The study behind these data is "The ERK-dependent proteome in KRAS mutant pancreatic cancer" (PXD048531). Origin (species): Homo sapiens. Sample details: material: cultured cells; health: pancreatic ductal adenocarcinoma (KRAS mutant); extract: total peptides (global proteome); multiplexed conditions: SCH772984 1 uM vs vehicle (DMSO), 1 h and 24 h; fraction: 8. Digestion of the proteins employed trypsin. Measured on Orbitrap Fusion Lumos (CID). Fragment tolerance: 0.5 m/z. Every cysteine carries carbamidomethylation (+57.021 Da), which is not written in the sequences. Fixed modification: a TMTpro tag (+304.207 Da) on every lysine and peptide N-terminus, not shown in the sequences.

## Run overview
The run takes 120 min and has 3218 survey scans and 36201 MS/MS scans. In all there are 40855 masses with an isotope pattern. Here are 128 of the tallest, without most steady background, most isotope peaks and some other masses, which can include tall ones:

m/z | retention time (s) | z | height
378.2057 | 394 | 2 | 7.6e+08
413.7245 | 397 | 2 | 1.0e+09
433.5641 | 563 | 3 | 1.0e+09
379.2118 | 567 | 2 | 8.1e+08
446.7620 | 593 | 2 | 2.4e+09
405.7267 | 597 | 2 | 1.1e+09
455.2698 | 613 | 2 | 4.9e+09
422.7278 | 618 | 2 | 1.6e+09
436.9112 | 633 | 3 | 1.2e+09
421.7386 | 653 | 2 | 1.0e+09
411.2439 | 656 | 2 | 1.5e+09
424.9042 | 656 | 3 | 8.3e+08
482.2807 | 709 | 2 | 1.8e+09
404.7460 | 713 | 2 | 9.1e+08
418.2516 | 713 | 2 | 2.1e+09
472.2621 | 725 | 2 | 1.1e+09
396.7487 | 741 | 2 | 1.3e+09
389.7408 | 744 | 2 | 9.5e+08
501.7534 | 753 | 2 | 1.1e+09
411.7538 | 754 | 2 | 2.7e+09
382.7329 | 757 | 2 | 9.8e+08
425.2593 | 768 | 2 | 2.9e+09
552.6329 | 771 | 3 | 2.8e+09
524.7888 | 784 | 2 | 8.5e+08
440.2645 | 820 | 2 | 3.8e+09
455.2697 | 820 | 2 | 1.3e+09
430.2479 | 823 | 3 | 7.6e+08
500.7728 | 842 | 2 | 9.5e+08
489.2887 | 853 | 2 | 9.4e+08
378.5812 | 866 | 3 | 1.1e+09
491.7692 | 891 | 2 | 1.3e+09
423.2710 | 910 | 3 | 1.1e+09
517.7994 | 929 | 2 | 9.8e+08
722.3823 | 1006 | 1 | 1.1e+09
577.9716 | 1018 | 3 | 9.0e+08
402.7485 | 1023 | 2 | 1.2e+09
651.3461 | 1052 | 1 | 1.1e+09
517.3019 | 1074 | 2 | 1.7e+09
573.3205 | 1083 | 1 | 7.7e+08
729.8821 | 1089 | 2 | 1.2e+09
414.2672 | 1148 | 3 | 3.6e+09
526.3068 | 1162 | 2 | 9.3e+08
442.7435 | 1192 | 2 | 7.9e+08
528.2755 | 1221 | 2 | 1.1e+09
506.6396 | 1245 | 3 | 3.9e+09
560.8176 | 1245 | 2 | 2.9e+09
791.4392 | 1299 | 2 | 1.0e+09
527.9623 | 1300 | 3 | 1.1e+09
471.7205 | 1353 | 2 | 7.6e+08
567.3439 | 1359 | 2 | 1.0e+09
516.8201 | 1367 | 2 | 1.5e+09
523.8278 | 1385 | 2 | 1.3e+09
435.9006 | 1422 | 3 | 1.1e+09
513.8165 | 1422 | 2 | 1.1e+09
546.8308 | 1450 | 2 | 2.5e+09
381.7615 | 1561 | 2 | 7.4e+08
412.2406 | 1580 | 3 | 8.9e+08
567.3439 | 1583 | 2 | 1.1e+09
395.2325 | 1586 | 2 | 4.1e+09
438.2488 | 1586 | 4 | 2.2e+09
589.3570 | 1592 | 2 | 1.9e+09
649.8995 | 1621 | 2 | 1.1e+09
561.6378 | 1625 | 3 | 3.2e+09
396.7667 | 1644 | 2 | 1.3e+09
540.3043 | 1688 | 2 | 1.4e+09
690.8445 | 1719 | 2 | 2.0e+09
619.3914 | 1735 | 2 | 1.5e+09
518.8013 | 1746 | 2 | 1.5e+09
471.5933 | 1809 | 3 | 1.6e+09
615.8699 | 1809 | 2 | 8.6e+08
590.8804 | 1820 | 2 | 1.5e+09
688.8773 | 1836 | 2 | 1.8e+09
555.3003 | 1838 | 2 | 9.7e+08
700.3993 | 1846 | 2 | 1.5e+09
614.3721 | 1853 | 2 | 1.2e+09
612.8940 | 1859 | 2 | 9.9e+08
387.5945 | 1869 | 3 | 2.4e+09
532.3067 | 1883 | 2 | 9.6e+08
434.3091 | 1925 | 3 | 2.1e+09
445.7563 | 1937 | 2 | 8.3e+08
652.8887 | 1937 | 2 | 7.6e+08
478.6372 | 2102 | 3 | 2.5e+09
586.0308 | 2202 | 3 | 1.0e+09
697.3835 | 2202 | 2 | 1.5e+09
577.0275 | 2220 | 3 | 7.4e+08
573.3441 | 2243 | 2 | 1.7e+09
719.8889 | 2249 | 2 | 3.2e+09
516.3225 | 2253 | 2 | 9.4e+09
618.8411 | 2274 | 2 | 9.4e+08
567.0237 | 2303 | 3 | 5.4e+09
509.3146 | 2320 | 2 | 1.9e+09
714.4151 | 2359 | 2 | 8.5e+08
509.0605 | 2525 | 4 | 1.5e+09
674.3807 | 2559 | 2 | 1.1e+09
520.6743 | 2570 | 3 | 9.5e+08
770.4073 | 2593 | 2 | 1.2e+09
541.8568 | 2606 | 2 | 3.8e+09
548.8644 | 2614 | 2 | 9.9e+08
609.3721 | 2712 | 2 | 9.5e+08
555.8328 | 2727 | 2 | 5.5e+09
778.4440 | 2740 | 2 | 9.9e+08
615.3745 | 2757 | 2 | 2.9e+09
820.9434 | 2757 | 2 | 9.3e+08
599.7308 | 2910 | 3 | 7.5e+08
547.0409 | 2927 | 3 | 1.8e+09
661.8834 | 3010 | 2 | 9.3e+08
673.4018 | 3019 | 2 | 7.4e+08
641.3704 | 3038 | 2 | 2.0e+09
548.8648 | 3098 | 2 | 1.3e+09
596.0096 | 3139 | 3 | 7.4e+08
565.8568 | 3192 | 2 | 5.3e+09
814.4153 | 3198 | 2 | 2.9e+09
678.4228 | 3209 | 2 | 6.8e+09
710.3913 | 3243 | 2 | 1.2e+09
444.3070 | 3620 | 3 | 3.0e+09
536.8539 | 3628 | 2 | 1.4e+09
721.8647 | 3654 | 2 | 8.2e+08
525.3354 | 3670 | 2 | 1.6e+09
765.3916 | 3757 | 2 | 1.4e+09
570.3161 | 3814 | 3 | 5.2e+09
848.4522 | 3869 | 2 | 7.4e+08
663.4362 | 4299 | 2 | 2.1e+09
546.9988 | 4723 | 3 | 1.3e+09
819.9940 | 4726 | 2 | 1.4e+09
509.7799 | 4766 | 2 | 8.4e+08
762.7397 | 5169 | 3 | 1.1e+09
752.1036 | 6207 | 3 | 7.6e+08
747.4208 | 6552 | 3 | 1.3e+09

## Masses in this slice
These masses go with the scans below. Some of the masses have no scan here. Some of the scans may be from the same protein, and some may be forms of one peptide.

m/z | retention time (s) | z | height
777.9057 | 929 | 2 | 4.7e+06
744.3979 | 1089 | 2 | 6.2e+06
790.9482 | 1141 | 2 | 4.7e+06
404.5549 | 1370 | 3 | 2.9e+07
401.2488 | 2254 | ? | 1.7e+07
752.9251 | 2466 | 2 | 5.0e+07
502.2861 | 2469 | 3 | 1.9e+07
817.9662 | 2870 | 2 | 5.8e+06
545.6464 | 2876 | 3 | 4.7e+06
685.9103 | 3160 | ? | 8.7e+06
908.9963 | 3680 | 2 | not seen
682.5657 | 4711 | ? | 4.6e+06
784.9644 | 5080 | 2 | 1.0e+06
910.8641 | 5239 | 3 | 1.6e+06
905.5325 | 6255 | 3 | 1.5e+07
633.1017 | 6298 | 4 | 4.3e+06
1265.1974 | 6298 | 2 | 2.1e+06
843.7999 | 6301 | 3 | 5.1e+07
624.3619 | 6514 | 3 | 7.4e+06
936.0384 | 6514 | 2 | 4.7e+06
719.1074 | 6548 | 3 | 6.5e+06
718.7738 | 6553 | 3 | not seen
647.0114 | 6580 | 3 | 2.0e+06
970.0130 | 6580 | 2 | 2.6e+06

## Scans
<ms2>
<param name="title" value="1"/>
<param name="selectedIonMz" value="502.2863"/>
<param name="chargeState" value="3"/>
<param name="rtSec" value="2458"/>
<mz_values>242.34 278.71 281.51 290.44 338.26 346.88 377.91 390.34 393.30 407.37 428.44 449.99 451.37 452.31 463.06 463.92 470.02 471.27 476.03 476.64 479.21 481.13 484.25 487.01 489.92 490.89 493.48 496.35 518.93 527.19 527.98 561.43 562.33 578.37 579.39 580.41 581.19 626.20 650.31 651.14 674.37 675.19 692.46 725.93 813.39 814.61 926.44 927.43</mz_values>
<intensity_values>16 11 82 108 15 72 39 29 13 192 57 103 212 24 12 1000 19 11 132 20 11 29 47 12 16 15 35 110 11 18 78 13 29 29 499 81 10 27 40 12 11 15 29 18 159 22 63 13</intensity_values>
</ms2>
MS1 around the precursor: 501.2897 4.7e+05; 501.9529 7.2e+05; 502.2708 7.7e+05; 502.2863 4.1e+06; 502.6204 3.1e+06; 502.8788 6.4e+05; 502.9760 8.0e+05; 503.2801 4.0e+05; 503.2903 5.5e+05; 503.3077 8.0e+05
Peak assignments: 451.37 [y1 +K], 579.39 [y2 +Q], 290.44 [y2^2], 692.46 [y3 +I], 346.88 [y3^2], 428.44 [y4^2 +Y], 650.31 [b3 +CGQ], 813.39 [b4 +Y], 407.37 [b4^2], 926.44 [b5 +I], 463.92 [b5^2], 527.98 [b6^2 +Q], 562.33 [y2-17], 496.35 [prec-18^3], 452.31 [y1+i], 580.41 [y2+i], 651.14 [b3+i], 927.43 [b5+i]
Best candidate: CGQYIQK
Probability correct: 0.98
Protein: Myoferlin (MYOF, Q9NZM1)

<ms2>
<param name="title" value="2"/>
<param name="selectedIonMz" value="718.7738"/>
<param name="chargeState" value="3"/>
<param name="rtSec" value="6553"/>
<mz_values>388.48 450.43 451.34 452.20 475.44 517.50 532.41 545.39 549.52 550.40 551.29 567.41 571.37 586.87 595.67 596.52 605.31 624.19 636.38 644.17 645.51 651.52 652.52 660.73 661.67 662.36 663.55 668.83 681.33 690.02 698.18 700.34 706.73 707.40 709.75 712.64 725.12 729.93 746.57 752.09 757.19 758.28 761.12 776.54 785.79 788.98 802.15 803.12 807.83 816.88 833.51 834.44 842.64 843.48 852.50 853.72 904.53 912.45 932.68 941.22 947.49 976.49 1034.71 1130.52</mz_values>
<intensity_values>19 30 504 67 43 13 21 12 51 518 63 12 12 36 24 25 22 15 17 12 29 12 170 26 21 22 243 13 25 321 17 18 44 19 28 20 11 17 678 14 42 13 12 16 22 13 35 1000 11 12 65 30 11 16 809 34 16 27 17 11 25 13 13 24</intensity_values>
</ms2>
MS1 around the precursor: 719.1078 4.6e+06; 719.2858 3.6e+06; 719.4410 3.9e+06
Peak assignments: 451.34 [y1 +K], 550.40 [y2 +V], 663.55 [y3 +I], 833.51 [y5 +GI], 475.44 [b2 +GI], 947.49 [b6], 690.02 [b11^2], 746.57 [b12^2 +I], 803.12 [b13^2 +I], 852.50 [b14^2 +V], 532.41 [y2-18], 645.51 [y3-18], 652.52 [b10-18^2], 452.20 [y1+i], 551.29 [y2+i], 834.44 [y5+i]
Best candidate: GIPLDFSSSLGIIVK
Probability correct: 0.99
Protein: Myoferlin (MYOF, Q9NZM1)

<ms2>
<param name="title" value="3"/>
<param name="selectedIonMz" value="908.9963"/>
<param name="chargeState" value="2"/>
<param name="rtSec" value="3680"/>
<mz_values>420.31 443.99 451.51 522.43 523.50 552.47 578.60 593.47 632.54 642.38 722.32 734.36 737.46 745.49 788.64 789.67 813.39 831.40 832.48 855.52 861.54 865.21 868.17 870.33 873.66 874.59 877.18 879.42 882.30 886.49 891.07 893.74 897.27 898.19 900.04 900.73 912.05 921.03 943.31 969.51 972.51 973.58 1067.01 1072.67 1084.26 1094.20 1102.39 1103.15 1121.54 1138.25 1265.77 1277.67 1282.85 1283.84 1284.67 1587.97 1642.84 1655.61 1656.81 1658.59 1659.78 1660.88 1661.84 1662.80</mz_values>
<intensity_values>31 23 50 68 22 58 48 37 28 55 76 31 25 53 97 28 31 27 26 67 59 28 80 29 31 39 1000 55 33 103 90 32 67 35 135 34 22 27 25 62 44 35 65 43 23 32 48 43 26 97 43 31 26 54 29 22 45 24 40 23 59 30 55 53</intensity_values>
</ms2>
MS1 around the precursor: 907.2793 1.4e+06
Peak assignments: 451.51 [y1 +K], 552.47 [y2 +T], 1072.67 [y6], 593.47 [y7^2 +I], 420.31 [b1 +D], 632.54 [b3 +IV], 745.49 [b4 +I], 874.59 [b5 +E], 1265.77 [b8 +M[Oxidation]ED], 900.04 [prec-18^2]
Best candidate: DIVIEM[Oxidation]EDTK
Probability correct: 0.80
Protein: Myoferlin (MYOF, Q9NZM1), if the peptide is right

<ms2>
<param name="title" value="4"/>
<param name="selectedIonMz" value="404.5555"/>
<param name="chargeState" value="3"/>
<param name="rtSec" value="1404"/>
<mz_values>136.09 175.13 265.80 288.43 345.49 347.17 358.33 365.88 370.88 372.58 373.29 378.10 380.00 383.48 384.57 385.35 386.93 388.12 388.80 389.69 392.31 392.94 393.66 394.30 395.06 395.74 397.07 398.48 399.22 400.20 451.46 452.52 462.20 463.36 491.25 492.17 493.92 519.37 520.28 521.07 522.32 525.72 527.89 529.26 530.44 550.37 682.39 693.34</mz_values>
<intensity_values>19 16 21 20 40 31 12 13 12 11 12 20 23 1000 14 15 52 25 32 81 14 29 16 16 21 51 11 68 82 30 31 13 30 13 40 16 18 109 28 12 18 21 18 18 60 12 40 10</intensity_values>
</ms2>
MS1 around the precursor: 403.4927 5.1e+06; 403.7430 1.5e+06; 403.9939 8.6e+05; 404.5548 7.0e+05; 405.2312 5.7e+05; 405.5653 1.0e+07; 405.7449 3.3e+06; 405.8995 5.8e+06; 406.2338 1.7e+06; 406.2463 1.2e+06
Peak assignments: 399.22 [y3 +SHR], 530.44 [y4 +M], 265.80 [y4^2], 347.17 [y5^2 +Y], 682.39 [b3 +TLY], 519.37 [b2 or b6^2], 400.20 [y3+i]
Best candidate: TLYMSHR
Probability correct: 0.95
Protein: Extended synaptotagmin-1 (ESYT1, Q9BSJ8)

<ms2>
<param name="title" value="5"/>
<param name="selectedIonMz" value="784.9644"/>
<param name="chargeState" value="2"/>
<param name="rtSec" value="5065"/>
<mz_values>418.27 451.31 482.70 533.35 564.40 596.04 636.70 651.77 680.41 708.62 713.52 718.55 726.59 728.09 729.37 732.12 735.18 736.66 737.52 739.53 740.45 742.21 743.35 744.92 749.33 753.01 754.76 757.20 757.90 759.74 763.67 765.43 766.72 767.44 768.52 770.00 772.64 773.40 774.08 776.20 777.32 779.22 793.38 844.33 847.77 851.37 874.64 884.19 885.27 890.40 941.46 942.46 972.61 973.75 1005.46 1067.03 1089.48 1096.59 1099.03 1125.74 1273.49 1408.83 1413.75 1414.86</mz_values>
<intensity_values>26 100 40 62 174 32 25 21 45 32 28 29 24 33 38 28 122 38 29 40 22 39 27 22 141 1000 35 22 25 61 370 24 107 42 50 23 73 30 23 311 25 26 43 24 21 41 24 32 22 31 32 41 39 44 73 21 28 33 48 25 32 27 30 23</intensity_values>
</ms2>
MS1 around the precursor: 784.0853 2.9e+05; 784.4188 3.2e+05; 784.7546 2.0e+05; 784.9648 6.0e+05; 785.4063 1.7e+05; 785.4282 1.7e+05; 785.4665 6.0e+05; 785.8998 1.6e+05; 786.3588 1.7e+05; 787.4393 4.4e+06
Peak assignments: 451.31 [y1 +K], 564.40 [y2 +L], 418.27 [b1 +L], 533.35 [b2 +D], 680.41 [b3 +M[Oxidation]], 793.38 [b4 +I], 890.40 [b5 +P], 1005.46 [b6 +D], 776.20 [prec-18^2]
Best candidate: LDM[Oxidation]IPDLK
Probability correct: 0.99
Protein: Myoferlin (MYOF, Q9NZM1)

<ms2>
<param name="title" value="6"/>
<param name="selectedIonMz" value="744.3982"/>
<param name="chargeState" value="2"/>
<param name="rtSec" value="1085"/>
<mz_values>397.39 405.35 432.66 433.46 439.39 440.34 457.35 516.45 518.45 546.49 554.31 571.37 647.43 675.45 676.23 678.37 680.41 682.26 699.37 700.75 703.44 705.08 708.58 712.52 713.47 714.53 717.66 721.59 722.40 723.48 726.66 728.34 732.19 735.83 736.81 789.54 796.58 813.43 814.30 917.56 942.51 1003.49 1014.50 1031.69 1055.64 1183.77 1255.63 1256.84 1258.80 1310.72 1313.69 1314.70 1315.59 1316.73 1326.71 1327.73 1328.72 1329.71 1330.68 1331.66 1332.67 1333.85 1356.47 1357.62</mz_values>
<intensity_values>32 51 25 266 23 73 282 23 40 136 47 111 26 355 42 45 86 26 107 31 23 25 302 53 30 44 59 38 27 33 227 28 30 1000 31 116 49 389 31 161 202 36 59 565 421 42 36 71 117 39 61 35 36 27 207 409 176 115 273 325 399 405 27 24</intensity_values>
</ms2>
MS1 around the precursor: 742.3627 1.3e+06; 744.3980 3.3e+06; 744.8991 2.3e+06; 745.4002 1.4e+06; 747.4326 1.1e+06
Peak assignments: 457.35 [y4], 571.37 [y5 +N], 699.37 [y6 +Q], 813.43 [y7 +N], 942.51 [y8 +E], 1055.64 [y9 +L], 433.46 [b1 +Q], 546.49 [b2 +L], 675.45 [b3 +E], 789.54 [b4 +N], 917.56 [b5 +Q], 1031.69 [b6 +N], 1256.84 [b8 +PQ], 1313.69 [b9 +G], 439.39 [y4-18], 440.34 [y4-17], 554.31 [y5-17], 1014.50 [b6-17], 405.35 [a1], 518.45 [a2], 647.43 [a3], 735.83 [prec-18^2], 814.30 [y7+i], 1314.70 [b9+i]
Best candidate: QLENQNPQGR
Probability correct: 0.99
Protein: Unhealthy ribosome biogenesis protein 2 homolog (URB2, Q14146)

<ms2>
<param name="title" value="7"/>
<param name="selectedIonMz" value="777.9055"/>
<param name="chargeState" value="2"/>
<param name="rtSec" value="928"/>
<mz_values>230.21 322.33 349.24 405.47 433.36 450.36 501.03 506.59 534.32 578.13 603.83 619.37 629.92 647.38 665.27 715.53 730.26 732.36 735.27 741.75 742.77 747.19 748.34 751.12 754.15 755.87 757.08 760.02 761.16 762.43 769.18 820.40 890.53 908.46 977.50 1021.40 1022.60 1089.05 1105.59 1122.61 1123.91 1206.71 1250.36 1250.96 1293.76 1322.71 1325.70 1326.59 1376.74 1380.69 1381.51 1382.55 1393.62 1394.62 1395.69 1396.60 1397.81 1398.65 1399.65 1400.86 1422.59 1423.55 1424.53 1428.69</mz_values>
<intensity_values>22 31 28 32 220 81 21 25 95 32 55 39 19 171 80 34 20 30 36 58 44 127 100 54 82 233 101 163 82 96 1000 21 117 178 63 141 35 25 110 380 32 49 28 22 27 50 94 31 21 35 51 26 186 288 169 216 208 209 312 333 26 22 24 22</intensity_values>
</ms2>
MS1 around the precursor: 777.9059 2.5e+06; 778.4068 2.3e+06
Peak assignments: 349.24 [y3 +SSR], 450.36 [y4 +T], 665.27 [y6 +SQ], 908.46 [y8 +EN], 1021.40 [y9 +L], 1122.61 [y10 +T], 433.36 [b1 +Q], 534.32 [b2 +T], 647.38 [b3 +L], 890.53 [b5 +EN], 977.50 [b6 +S], 1105.59 [b7 +Q], 1206.71 [b8 +T], 1293.76 [b9 +S], 1380.69 [b10 +S], 762.43 [y7-17], 619.37 [a3], 769.18 [prec-18^2]
Best candidate: QTLENSQTSSR
Probability correct: 0.99
Protein: Nuclear receptor coactivator 4 (NCOA4, Q13772)

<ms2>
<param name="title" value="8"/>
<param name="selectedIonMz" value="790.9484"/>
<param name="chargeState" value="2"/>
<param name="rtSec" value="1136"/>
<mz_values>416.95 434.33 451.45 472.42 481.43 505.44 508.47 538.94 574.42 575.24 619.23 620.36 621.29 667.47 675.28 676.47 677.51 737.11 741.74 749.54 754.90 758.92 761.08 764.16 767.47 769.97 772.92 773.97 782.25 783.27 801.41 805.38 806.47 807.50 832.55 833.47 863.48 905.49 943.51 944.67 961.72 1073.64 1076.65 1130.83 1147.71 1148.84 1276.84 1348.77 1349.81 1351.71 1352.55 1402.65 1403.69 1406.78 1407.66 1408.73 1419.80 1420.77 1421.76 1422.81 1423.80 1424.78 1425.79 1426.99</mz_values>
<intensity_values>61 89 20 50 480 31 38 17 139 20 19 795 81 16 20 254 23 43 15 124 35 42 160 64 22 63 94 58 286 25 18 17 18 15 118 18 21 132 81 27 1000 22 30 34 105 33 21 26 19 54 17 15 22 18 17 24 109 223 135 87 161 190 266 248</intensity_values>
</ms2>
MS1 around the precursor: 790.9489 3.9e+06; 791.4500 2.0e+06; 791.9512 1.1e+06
Peak assignments: 451.45 [y1 +K], 508.47 [y2 +G], 676.47 [y4 +PA], 832.55 [y5 +R], 416.95 [y5^2], 961.72 [y6 +E], 481.43 [y6^2], 1076.65 [y7 +D], 1147.71 [y8 +A], 574.42 [y8^2], 434.33 [b1 +E], 505.44 [b2 +A], 620.36 [b3 +D], 749.54 [b4 +E], 905.49 [b5 +R], 1073.64 [b7 +PA], 472.42 [y6-18^2], 782.25 [prec-18^2], 621.29 [b3+i], 677.51 [y4+i], 833.47 [y5+i], 1148.84 [y8+i]
Best candidate: EADERPAGK
Probability correct: 0.99
Protein: Myoferlin (MYOF, Q9NZM1)

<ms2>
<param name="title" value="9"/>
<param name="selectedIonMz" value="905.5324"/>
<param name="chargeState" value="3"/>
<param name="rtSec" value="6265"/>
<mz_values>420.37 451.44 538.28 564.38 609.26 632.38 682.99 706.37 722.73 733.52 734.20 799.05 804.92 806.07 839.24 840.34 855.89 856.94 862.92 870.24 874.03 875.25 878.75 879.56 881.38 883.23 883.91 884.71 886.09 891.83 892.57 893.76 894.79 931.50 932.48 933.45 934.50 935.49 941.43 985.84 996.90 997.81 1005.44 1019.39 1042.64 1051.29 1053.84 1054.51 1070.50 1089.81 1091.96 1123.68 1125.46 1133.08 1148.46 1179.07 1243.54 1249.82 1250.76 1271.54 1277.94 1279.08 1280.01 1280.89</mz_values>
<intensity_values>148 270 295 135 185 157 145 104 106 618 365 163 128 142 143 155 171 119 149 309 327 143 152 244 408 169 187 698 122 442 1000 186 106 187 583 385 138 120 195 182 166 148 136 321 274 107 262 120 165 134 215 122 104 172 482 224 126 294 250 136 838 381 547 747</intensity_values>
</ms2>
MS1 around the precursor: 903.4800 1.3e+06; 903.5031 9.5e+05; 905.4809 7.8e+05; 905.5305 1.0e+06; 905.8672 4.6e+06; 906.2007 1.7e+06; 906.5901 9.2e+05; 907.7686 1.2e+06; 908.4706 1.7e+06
Peak assignments: 451.44 [y1 +K], 538.28 [y2 +S], 609.26 [y3 +A], 932.48 [y6 +PLL], 682.99 [y7^2 +K], 733.52 [y8^2 +T], 855.89 [y10^2 +ED], 985.84 [y12^2 +EM], 1091.96 [y14^2 +VI], 1148.46 [y15^2 +I], 420.37 [b1 +D], 632.38 [b3 +IV], 1005.44 [b6 +IEM], 891.83 [b10^2], 996.90 [b12^2 +PL], 1053.84 [b13^2 +L], 1133.08 [b15^2 +AS], 1123.68 [b15-18^2], 933.45 [y6+i]
Best candidate: DIVIEMEDTKPLLASK
Probability correct: 0.99
Protein: Myoferlin (MYOF, Q9NZM1)

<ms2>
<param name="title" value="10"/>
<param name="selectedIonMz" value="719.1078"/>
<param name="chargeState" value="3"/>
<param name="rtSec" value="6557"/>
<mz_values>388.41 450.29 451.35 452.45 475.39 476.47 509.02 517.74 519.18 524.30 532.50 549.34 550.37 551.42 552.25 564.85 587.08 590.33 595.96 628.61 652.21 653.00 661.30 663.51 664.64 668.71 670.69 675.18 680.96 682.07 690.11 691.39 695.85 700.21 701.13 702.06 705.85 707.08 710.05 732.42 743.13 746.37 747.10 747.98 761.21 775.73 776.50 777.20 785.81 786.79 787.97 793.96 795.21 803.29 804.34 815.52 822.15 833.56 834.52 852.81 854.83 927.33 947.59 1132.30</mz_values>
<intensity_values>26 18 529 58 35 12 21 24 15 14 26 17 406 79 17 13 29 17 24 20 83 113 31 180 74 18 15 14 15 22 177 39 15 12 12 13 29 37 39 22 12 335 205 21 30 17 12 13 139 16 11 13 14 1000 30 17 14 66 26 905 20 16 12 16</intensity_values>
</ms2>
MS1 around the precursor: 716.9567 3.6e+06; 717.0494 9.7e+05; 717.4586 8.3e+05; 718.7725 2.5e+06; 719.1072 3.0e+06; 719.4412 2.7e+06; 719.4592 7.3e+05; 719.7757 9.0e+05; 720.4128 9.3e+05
Peak assignments: 451.35 [y1 +K], 550.37 [y2 +V], 663.51 [y3 +I], 833.56 [y5 +GI], 475.39 [b2 +GI], 661.30 [b10^2], 690.11 [b11^2 +G], 746.37 [b12^2 +I], 803.29 [b13^2 +I], 852.81 [b14^2 +V], 532.50 [y2-18], 652.21 [b10-18^2], 452.45 [y1+i], 476.47 [b2+i], 551.42 [y2+i], 664.64 [y3+i], 834.52 [y5+i]
Best candidate: GIPLDFSSSLGIIVK at M+1
Probability correct: 0.99
Protein: Myoferlin (MYOF, Q9NZM1)

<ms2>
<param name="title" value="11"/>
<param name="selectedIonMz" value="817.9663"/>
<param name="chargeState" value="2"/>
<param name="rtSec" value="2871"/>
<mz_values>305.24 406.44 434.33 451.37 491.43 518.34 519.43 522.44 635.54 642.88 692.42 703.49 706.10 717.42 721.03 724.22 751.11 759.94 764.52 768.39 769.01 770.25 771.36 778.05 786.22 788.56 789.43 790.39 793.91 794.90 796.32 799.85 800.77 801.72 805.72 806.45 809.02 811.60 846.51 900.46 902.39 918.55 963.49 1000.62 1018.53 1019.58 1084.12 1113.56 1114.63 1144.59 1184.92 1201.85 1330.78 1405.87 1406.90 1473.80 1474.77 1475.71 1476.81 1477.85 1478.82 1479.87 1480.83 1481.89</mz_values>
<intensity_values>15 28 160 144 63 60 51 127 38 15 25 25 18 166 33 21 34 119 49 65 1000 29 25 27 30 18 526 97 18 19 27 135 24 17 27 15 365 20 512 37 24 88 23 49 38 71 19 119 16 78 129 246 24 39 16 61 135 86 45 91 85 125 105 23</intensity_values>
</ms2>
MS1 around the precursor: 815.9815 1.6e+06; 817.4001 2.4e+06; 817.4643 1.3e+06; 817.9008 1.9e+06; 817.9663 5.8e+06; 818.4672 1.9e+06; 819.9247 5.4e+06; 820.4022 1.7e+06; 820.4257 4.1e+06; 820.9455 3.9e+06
Peak assignments: 451.37 [y1 +K], 522.44 [y2 +A], 635.54 [y3 +L], 692.42 [y4 +G], 789.43 [y5 +P], 918.55 [y6 +E], 1144.59 [y8 +PE], 1201.85 [y9 +G], 434.33 [b1 +E], 491.43 [b2 +G], 717.42 [b4 +PE], 846.51 [b5 +E], 1000.62 [b7 +PG], 1113.56 [b8 +L], 900.46 [y6-18], 406.44 [a1], 809.02 [prec-18^2], 790.39 [y5+i], 1114.63 [b8+i]
Best candidate: EGPEEPGLAK
Probability correct: 0.99
Protein: Protein FAM83H (FAM83H, Q6ZRV2)

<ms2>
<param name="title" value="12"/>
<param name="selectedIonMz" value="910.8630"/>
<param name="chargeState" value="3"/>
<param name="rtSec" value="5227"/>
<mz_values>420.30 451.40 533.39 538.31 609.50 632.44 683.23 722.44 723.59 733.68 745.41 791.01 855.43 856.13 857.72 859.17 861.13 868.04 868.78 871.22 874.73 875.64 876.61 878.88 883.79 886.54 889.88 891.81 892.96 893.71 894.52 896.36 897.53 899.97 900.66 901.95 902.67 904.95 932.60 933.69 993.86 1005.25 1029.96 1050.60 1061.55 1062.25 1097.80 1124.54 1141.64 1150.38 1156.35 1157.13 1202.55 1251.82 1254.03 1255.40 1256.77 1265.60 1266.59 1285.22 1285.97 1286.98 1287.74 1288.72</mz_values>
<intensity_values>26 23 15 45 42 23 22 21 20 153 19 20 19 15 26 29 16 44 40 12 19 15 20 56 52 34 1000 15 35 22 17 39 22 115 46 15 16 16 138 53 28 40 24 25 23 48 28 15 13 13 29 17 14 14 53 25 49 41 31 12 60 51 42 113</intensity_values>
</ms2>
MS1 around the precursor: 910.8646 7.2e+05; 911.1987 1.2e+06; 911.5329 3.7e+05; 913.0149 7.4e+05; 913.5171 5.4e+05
Compared with scan 9, this peptide measures about 15.99 Da heavier. Recurring here: that scan's b1, b3, y1, y2, y3 and y6. Moved by the same mass, divided by the ion's charge: scan 9's b10^2 to 899.97, b12^2 to 1005.25, b13^2 to 1061.55, y15^2 to 1156.35.
Peak assignments: 451.40 [y1 +K], 538.31 [y2 +S], 609.50 [y3 +A], 722.44 [y4 +L], 932.60 [y6 +PL], 1156.35 [y15^2], 420.30 [b1 +D], 632.44 [b3 +IV], 1265.60 [b8], 899.97 [b10^2 +TK], 1005.25 [b12^2 +PL], 1061.55 [b13^2 +L], 733.68 [y8^2 or y14^3], 933.69 [y6+i], 1266.59 [b8+i]
Best candidate: DIVIEM[Oxidation]EDTKPLLASK
Probability correct: 0.99
Protein: Myoferlin (MYOF, Q9NZM1)

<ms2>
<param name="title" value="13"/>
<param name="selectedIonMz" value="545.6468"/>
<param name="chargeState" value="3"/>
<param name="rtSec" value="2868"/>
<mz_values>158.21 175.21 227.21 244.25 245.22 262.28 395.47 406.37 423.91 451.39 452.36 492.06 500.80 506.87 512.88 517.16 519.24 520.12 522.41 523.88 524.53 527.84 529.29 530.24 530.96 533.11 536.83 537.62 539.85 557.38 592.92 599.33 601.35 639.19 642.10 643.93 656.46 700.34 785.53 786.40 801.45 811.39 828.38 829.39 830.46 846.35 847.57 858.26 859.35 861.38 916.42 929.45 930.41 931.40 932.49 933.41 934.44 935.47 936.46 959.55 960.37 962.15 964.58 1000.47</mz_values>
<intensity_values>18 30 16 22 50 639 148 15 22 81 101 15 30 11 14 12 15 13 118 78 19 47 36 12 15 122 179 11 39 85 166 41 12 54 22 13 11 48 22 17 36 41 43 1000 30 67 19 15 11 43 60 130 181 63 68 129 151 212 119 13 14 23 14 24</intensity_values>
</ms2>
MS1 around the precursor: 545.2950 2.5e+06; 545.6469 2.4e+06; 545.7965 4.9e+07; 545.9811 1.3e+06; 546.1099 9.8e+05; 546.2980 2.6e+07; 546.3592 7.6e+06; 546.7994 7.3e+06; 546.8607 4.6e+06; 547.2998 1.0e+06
Same neutral mass as scan 11, at another charge and at about the same time. Shared peaks include scan 11's b5, b7, y1 and y2.
Peak assignments: 451.39 [y1 +K], 522.41 [y2 +A], 395.47 [y5^2 +PGL], 846.35 [b5], 423.91 [b5^2], 1000.47 [b7 +PG], 500.80 [b7^2], 557.38 [b8^2 +L], 828.38 [b5-18], 539.85 [prec-18^3]
Best candidate: EGPEEPGLAK
Probability correct: 0.90
Protein: Protein FAM83H (FAM83H, Q6ZRV2)

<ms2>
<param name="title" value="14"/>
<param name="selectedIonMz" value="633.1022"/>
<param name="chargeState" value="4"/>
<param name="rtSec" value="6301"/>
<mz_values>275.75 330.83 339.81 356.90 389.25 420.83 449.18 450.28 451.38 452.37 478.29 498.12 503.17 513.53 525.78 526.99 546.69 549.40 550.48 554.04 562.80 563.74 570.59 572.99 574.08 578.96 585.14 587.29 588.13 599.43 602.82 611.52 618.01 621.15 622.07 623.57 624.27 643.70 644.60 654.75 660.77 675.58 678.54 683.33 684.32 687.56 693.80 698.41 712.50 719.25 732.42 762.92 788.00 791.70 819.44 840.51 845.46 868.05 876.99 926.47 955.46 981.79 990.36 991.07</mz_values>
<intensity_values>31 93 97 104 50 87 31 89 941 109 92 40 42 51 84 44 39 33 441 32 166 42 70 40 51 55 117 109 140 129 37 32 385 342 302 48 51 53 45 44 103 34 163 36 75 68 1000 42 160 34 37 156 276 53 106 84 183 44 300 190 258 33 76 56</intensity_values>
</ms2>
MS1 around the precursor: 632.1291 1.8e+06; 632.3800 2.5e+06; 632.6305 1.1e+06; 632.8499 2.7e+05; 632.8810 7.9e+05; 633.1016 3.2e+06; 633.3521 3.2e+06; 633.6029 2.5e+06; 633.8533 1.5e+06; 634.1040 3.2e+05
Peak assignments: 451.38 [y1 +K], 550.48 [y2 +V], 275.75 [y2^2], 678.54 [y3 +Q], 339.81 [y3^2], 675.58 [y9^2], 788.00 [y11^2 +PQ], 845.46 [y12^2 +D], 599.43 [b2 +FF], 712.50 [b3 +L], 356.90 [b3^2], 840.51 [b4 +Q], 420.83 [b4^2], 955.46 [b5 +D], 478.29 [b5^2], 698.41 [b9^2], 762.92 [b10^2 +E], 819.44 [b11^2 +L], 876.99 [b12^2 +D], 926.47 [b13^2 +V], 868.05 [b12-18^2]
Best candidate: FFLQDPQSQELDVQVK
Probability correct: 0.99
Protein: Extended synaptotagmin-1 (ESYT1, Q9BSJ8)

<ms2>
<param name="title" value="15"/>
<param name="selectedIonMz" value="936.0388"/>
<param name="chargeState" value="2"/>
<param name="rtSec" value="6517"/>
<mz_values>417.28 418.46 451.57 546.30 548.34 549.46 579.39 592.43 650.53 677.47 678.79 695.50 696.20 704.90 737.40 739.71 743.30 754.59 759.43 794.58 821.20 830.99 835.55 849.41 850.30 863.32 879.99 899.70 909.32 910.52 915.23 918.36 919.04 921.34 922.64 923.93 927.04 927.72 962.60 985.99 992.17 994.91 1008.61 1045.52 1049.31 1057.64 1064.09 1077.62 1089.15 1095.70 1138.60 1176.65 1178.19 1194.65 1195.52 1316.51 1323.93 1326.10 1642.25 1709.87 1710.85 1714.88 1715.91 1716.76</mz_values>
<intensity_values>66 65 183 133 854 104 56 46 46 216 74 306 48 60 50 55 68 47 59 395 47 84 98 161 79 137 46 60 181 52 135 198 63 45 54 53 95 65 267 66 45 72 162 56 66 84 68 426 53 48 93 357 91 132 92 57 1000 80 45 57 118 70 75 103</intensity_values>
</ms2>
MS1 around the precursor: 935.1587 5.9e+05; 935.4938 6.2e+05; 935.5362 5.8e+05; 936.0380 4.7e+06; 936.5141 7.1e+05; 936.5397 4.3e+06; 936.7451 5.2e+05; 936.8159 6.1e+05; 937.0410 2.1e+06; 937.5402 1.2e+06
Peak assignments: 451.57 [y1 +K], 548.34 [y2 +P], 695.50 [y3 +F], 794.58 [y4 +V], 909.32 [y5 +D], 1008.61 [y6 +V], 1194.65 [y7 +W], 546.30 [b2 +LQ], 677.47 [b3 +M], 863.32 [b4 +W], 962.60 [b5 +V], 1077.62 [b6 +D], 1176.65 [b7 +V], 1323.93 [b8 +F], 835.55 [a4], 927.04 [prec-18^2], 549.46 [y2+i], 1195.52 [y7+i]
Best candidate: LQMWVDVFPK
Probability correct: 0.99
Protein: Myoferlin (MYOF, Q9NZM1)

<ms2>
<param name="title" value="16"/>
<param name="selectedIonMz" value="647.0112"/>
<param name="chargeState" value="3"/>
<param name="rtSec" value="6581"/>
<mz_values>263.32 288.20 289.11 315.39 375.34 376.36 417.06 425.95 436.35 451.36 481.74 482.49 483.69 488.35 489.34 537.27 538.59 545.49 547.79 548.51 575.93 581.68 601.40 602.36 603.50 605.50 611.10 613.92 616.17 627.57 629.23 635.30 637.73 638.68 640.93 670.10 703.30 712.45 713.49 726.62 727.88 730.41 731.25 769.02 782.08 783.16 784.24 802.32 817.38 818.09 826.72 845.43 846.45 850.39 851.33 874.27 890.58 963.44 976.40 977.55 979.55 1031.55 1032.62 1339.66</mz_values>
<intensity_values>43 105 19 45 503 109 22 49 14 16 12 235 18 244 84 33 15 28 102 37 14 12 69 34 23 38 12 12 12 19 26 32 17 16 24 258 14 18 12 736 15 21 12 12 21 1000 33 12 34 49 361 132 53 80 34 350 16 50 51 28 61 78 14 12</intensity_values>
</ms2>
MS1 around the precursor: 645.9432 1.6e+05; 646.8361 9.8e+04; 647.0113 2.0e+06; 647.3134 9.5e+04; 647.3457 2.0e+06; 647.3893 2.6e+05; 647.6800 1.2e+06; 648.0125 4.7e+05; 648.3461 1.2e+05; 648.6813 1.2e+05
Peak assignments: 288.20 [y2 +IR], 375.34 [y3 +S], 488.35 [y4 +I], 601.40 [y5 +I], 730.41 [y6 +E], 845.43 [y7 +D], 976.40 [y8 +M], 545.49 [y9^2 +L], 537.27 [b2 +MT], 850.39 [b5 +PSE], 963.44 [b6 +L], 482.49 [b6^2], 547.79 [b7^2 +M], 605.50 [b8^2 +D], 670.10 [b9^2 +E], 726.62 [b10^2 +I], 783.16 [b11^2 +I], 826.72 [b12^2 +S], 817.38 [b12-18^2], 874.27 [b13-18^2], 376.36 [y3+i], 489.34 [y4+i], 602.36 [y5+i], 731.25 [y6+i], 846.45 [y7+i], 851.33 [b5+i], 977.55 [y8+i]
Best candidate: MTPSELMDEIISIR
Probability correct: 0.99
Protein: Myoferlin (MYOF, Q9NZM1)

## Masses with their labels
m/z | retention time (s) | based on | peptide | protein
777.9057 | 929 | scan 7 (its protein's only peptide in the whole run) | QTLENSQTSSR | NCOA4 (rests on one peptide)
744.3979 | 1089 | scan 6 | QLENQNPQGR | URB2
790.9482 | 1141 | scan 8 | EADERPAGK | MYOF
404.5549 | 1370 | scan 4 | TLYMSHR | ESYT1
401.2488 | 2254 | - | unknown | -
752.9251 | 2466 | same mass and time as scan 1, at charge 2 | CGQYIQK | MYOF
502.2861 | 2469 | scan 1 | CGQYIQK | MYOF
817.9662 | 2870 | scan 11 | EGPEEPGLAK | FAM83H
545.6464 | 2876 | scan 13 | EGPEEPGLAK | FAM83H
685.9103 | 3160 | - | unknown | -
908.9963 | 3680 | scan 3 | DIVIEM[Oxidation]EDTK (uncertain) | MYOF, if the peptide is right
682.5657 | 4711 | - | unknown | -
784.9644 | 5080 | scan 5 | LDM[Oxidation]IPDLK | MYOF
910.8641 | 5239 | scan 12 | DIVIEM[Oxidation]EDTKPLLASK | MYOF
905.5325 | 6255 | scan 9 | DIVIEMEDTKPLLASK | MYOF
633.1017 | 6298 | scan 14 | FFLQDPQSQELDVQVK | ESYT1
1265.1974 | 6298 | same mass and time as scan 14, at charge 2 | FFLQDPQSQELDVQVK | ESYT1
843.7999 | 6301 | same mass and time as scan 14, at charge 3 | FFLQDPQSQELDVQVK | ESYT1
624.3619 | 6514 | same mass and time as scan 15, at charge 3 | LQMWVDVFPK | MYOF
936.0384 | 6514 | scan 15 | LQMWVDVFPK | MYOF
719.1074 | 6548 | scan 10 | GIPLDFSSSLGIIVK at M+1 | MYOF
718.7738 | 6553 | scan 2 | GIPLDFSSSLGIIVK | MYOF
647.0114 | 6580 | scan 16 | MTPSELMDEIISIR | MYOF
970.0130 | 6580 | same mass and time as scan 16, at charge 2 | MTPSELMDEIISIR | MYOF

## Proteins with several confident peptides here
- Scans 1, 2, 5, 8, 9, 10, 12, 15 and 16: 7 peptides of Myoferlin (MYOF, Q9NZM1). These scans cover residues 56-70, 251-264, 1427-1442, 1467-1473, 1760-1769, 1921-1928 and 1977-1985 of its 2061 residues. Scan 3 may belong here too.
- Scans 4 and 14: 2 peptides of Extended synaptotagmin-1 (ESYT1, Q9BSJ8). These scans cover residues 119-125 and 531-546 of its 1104 residues.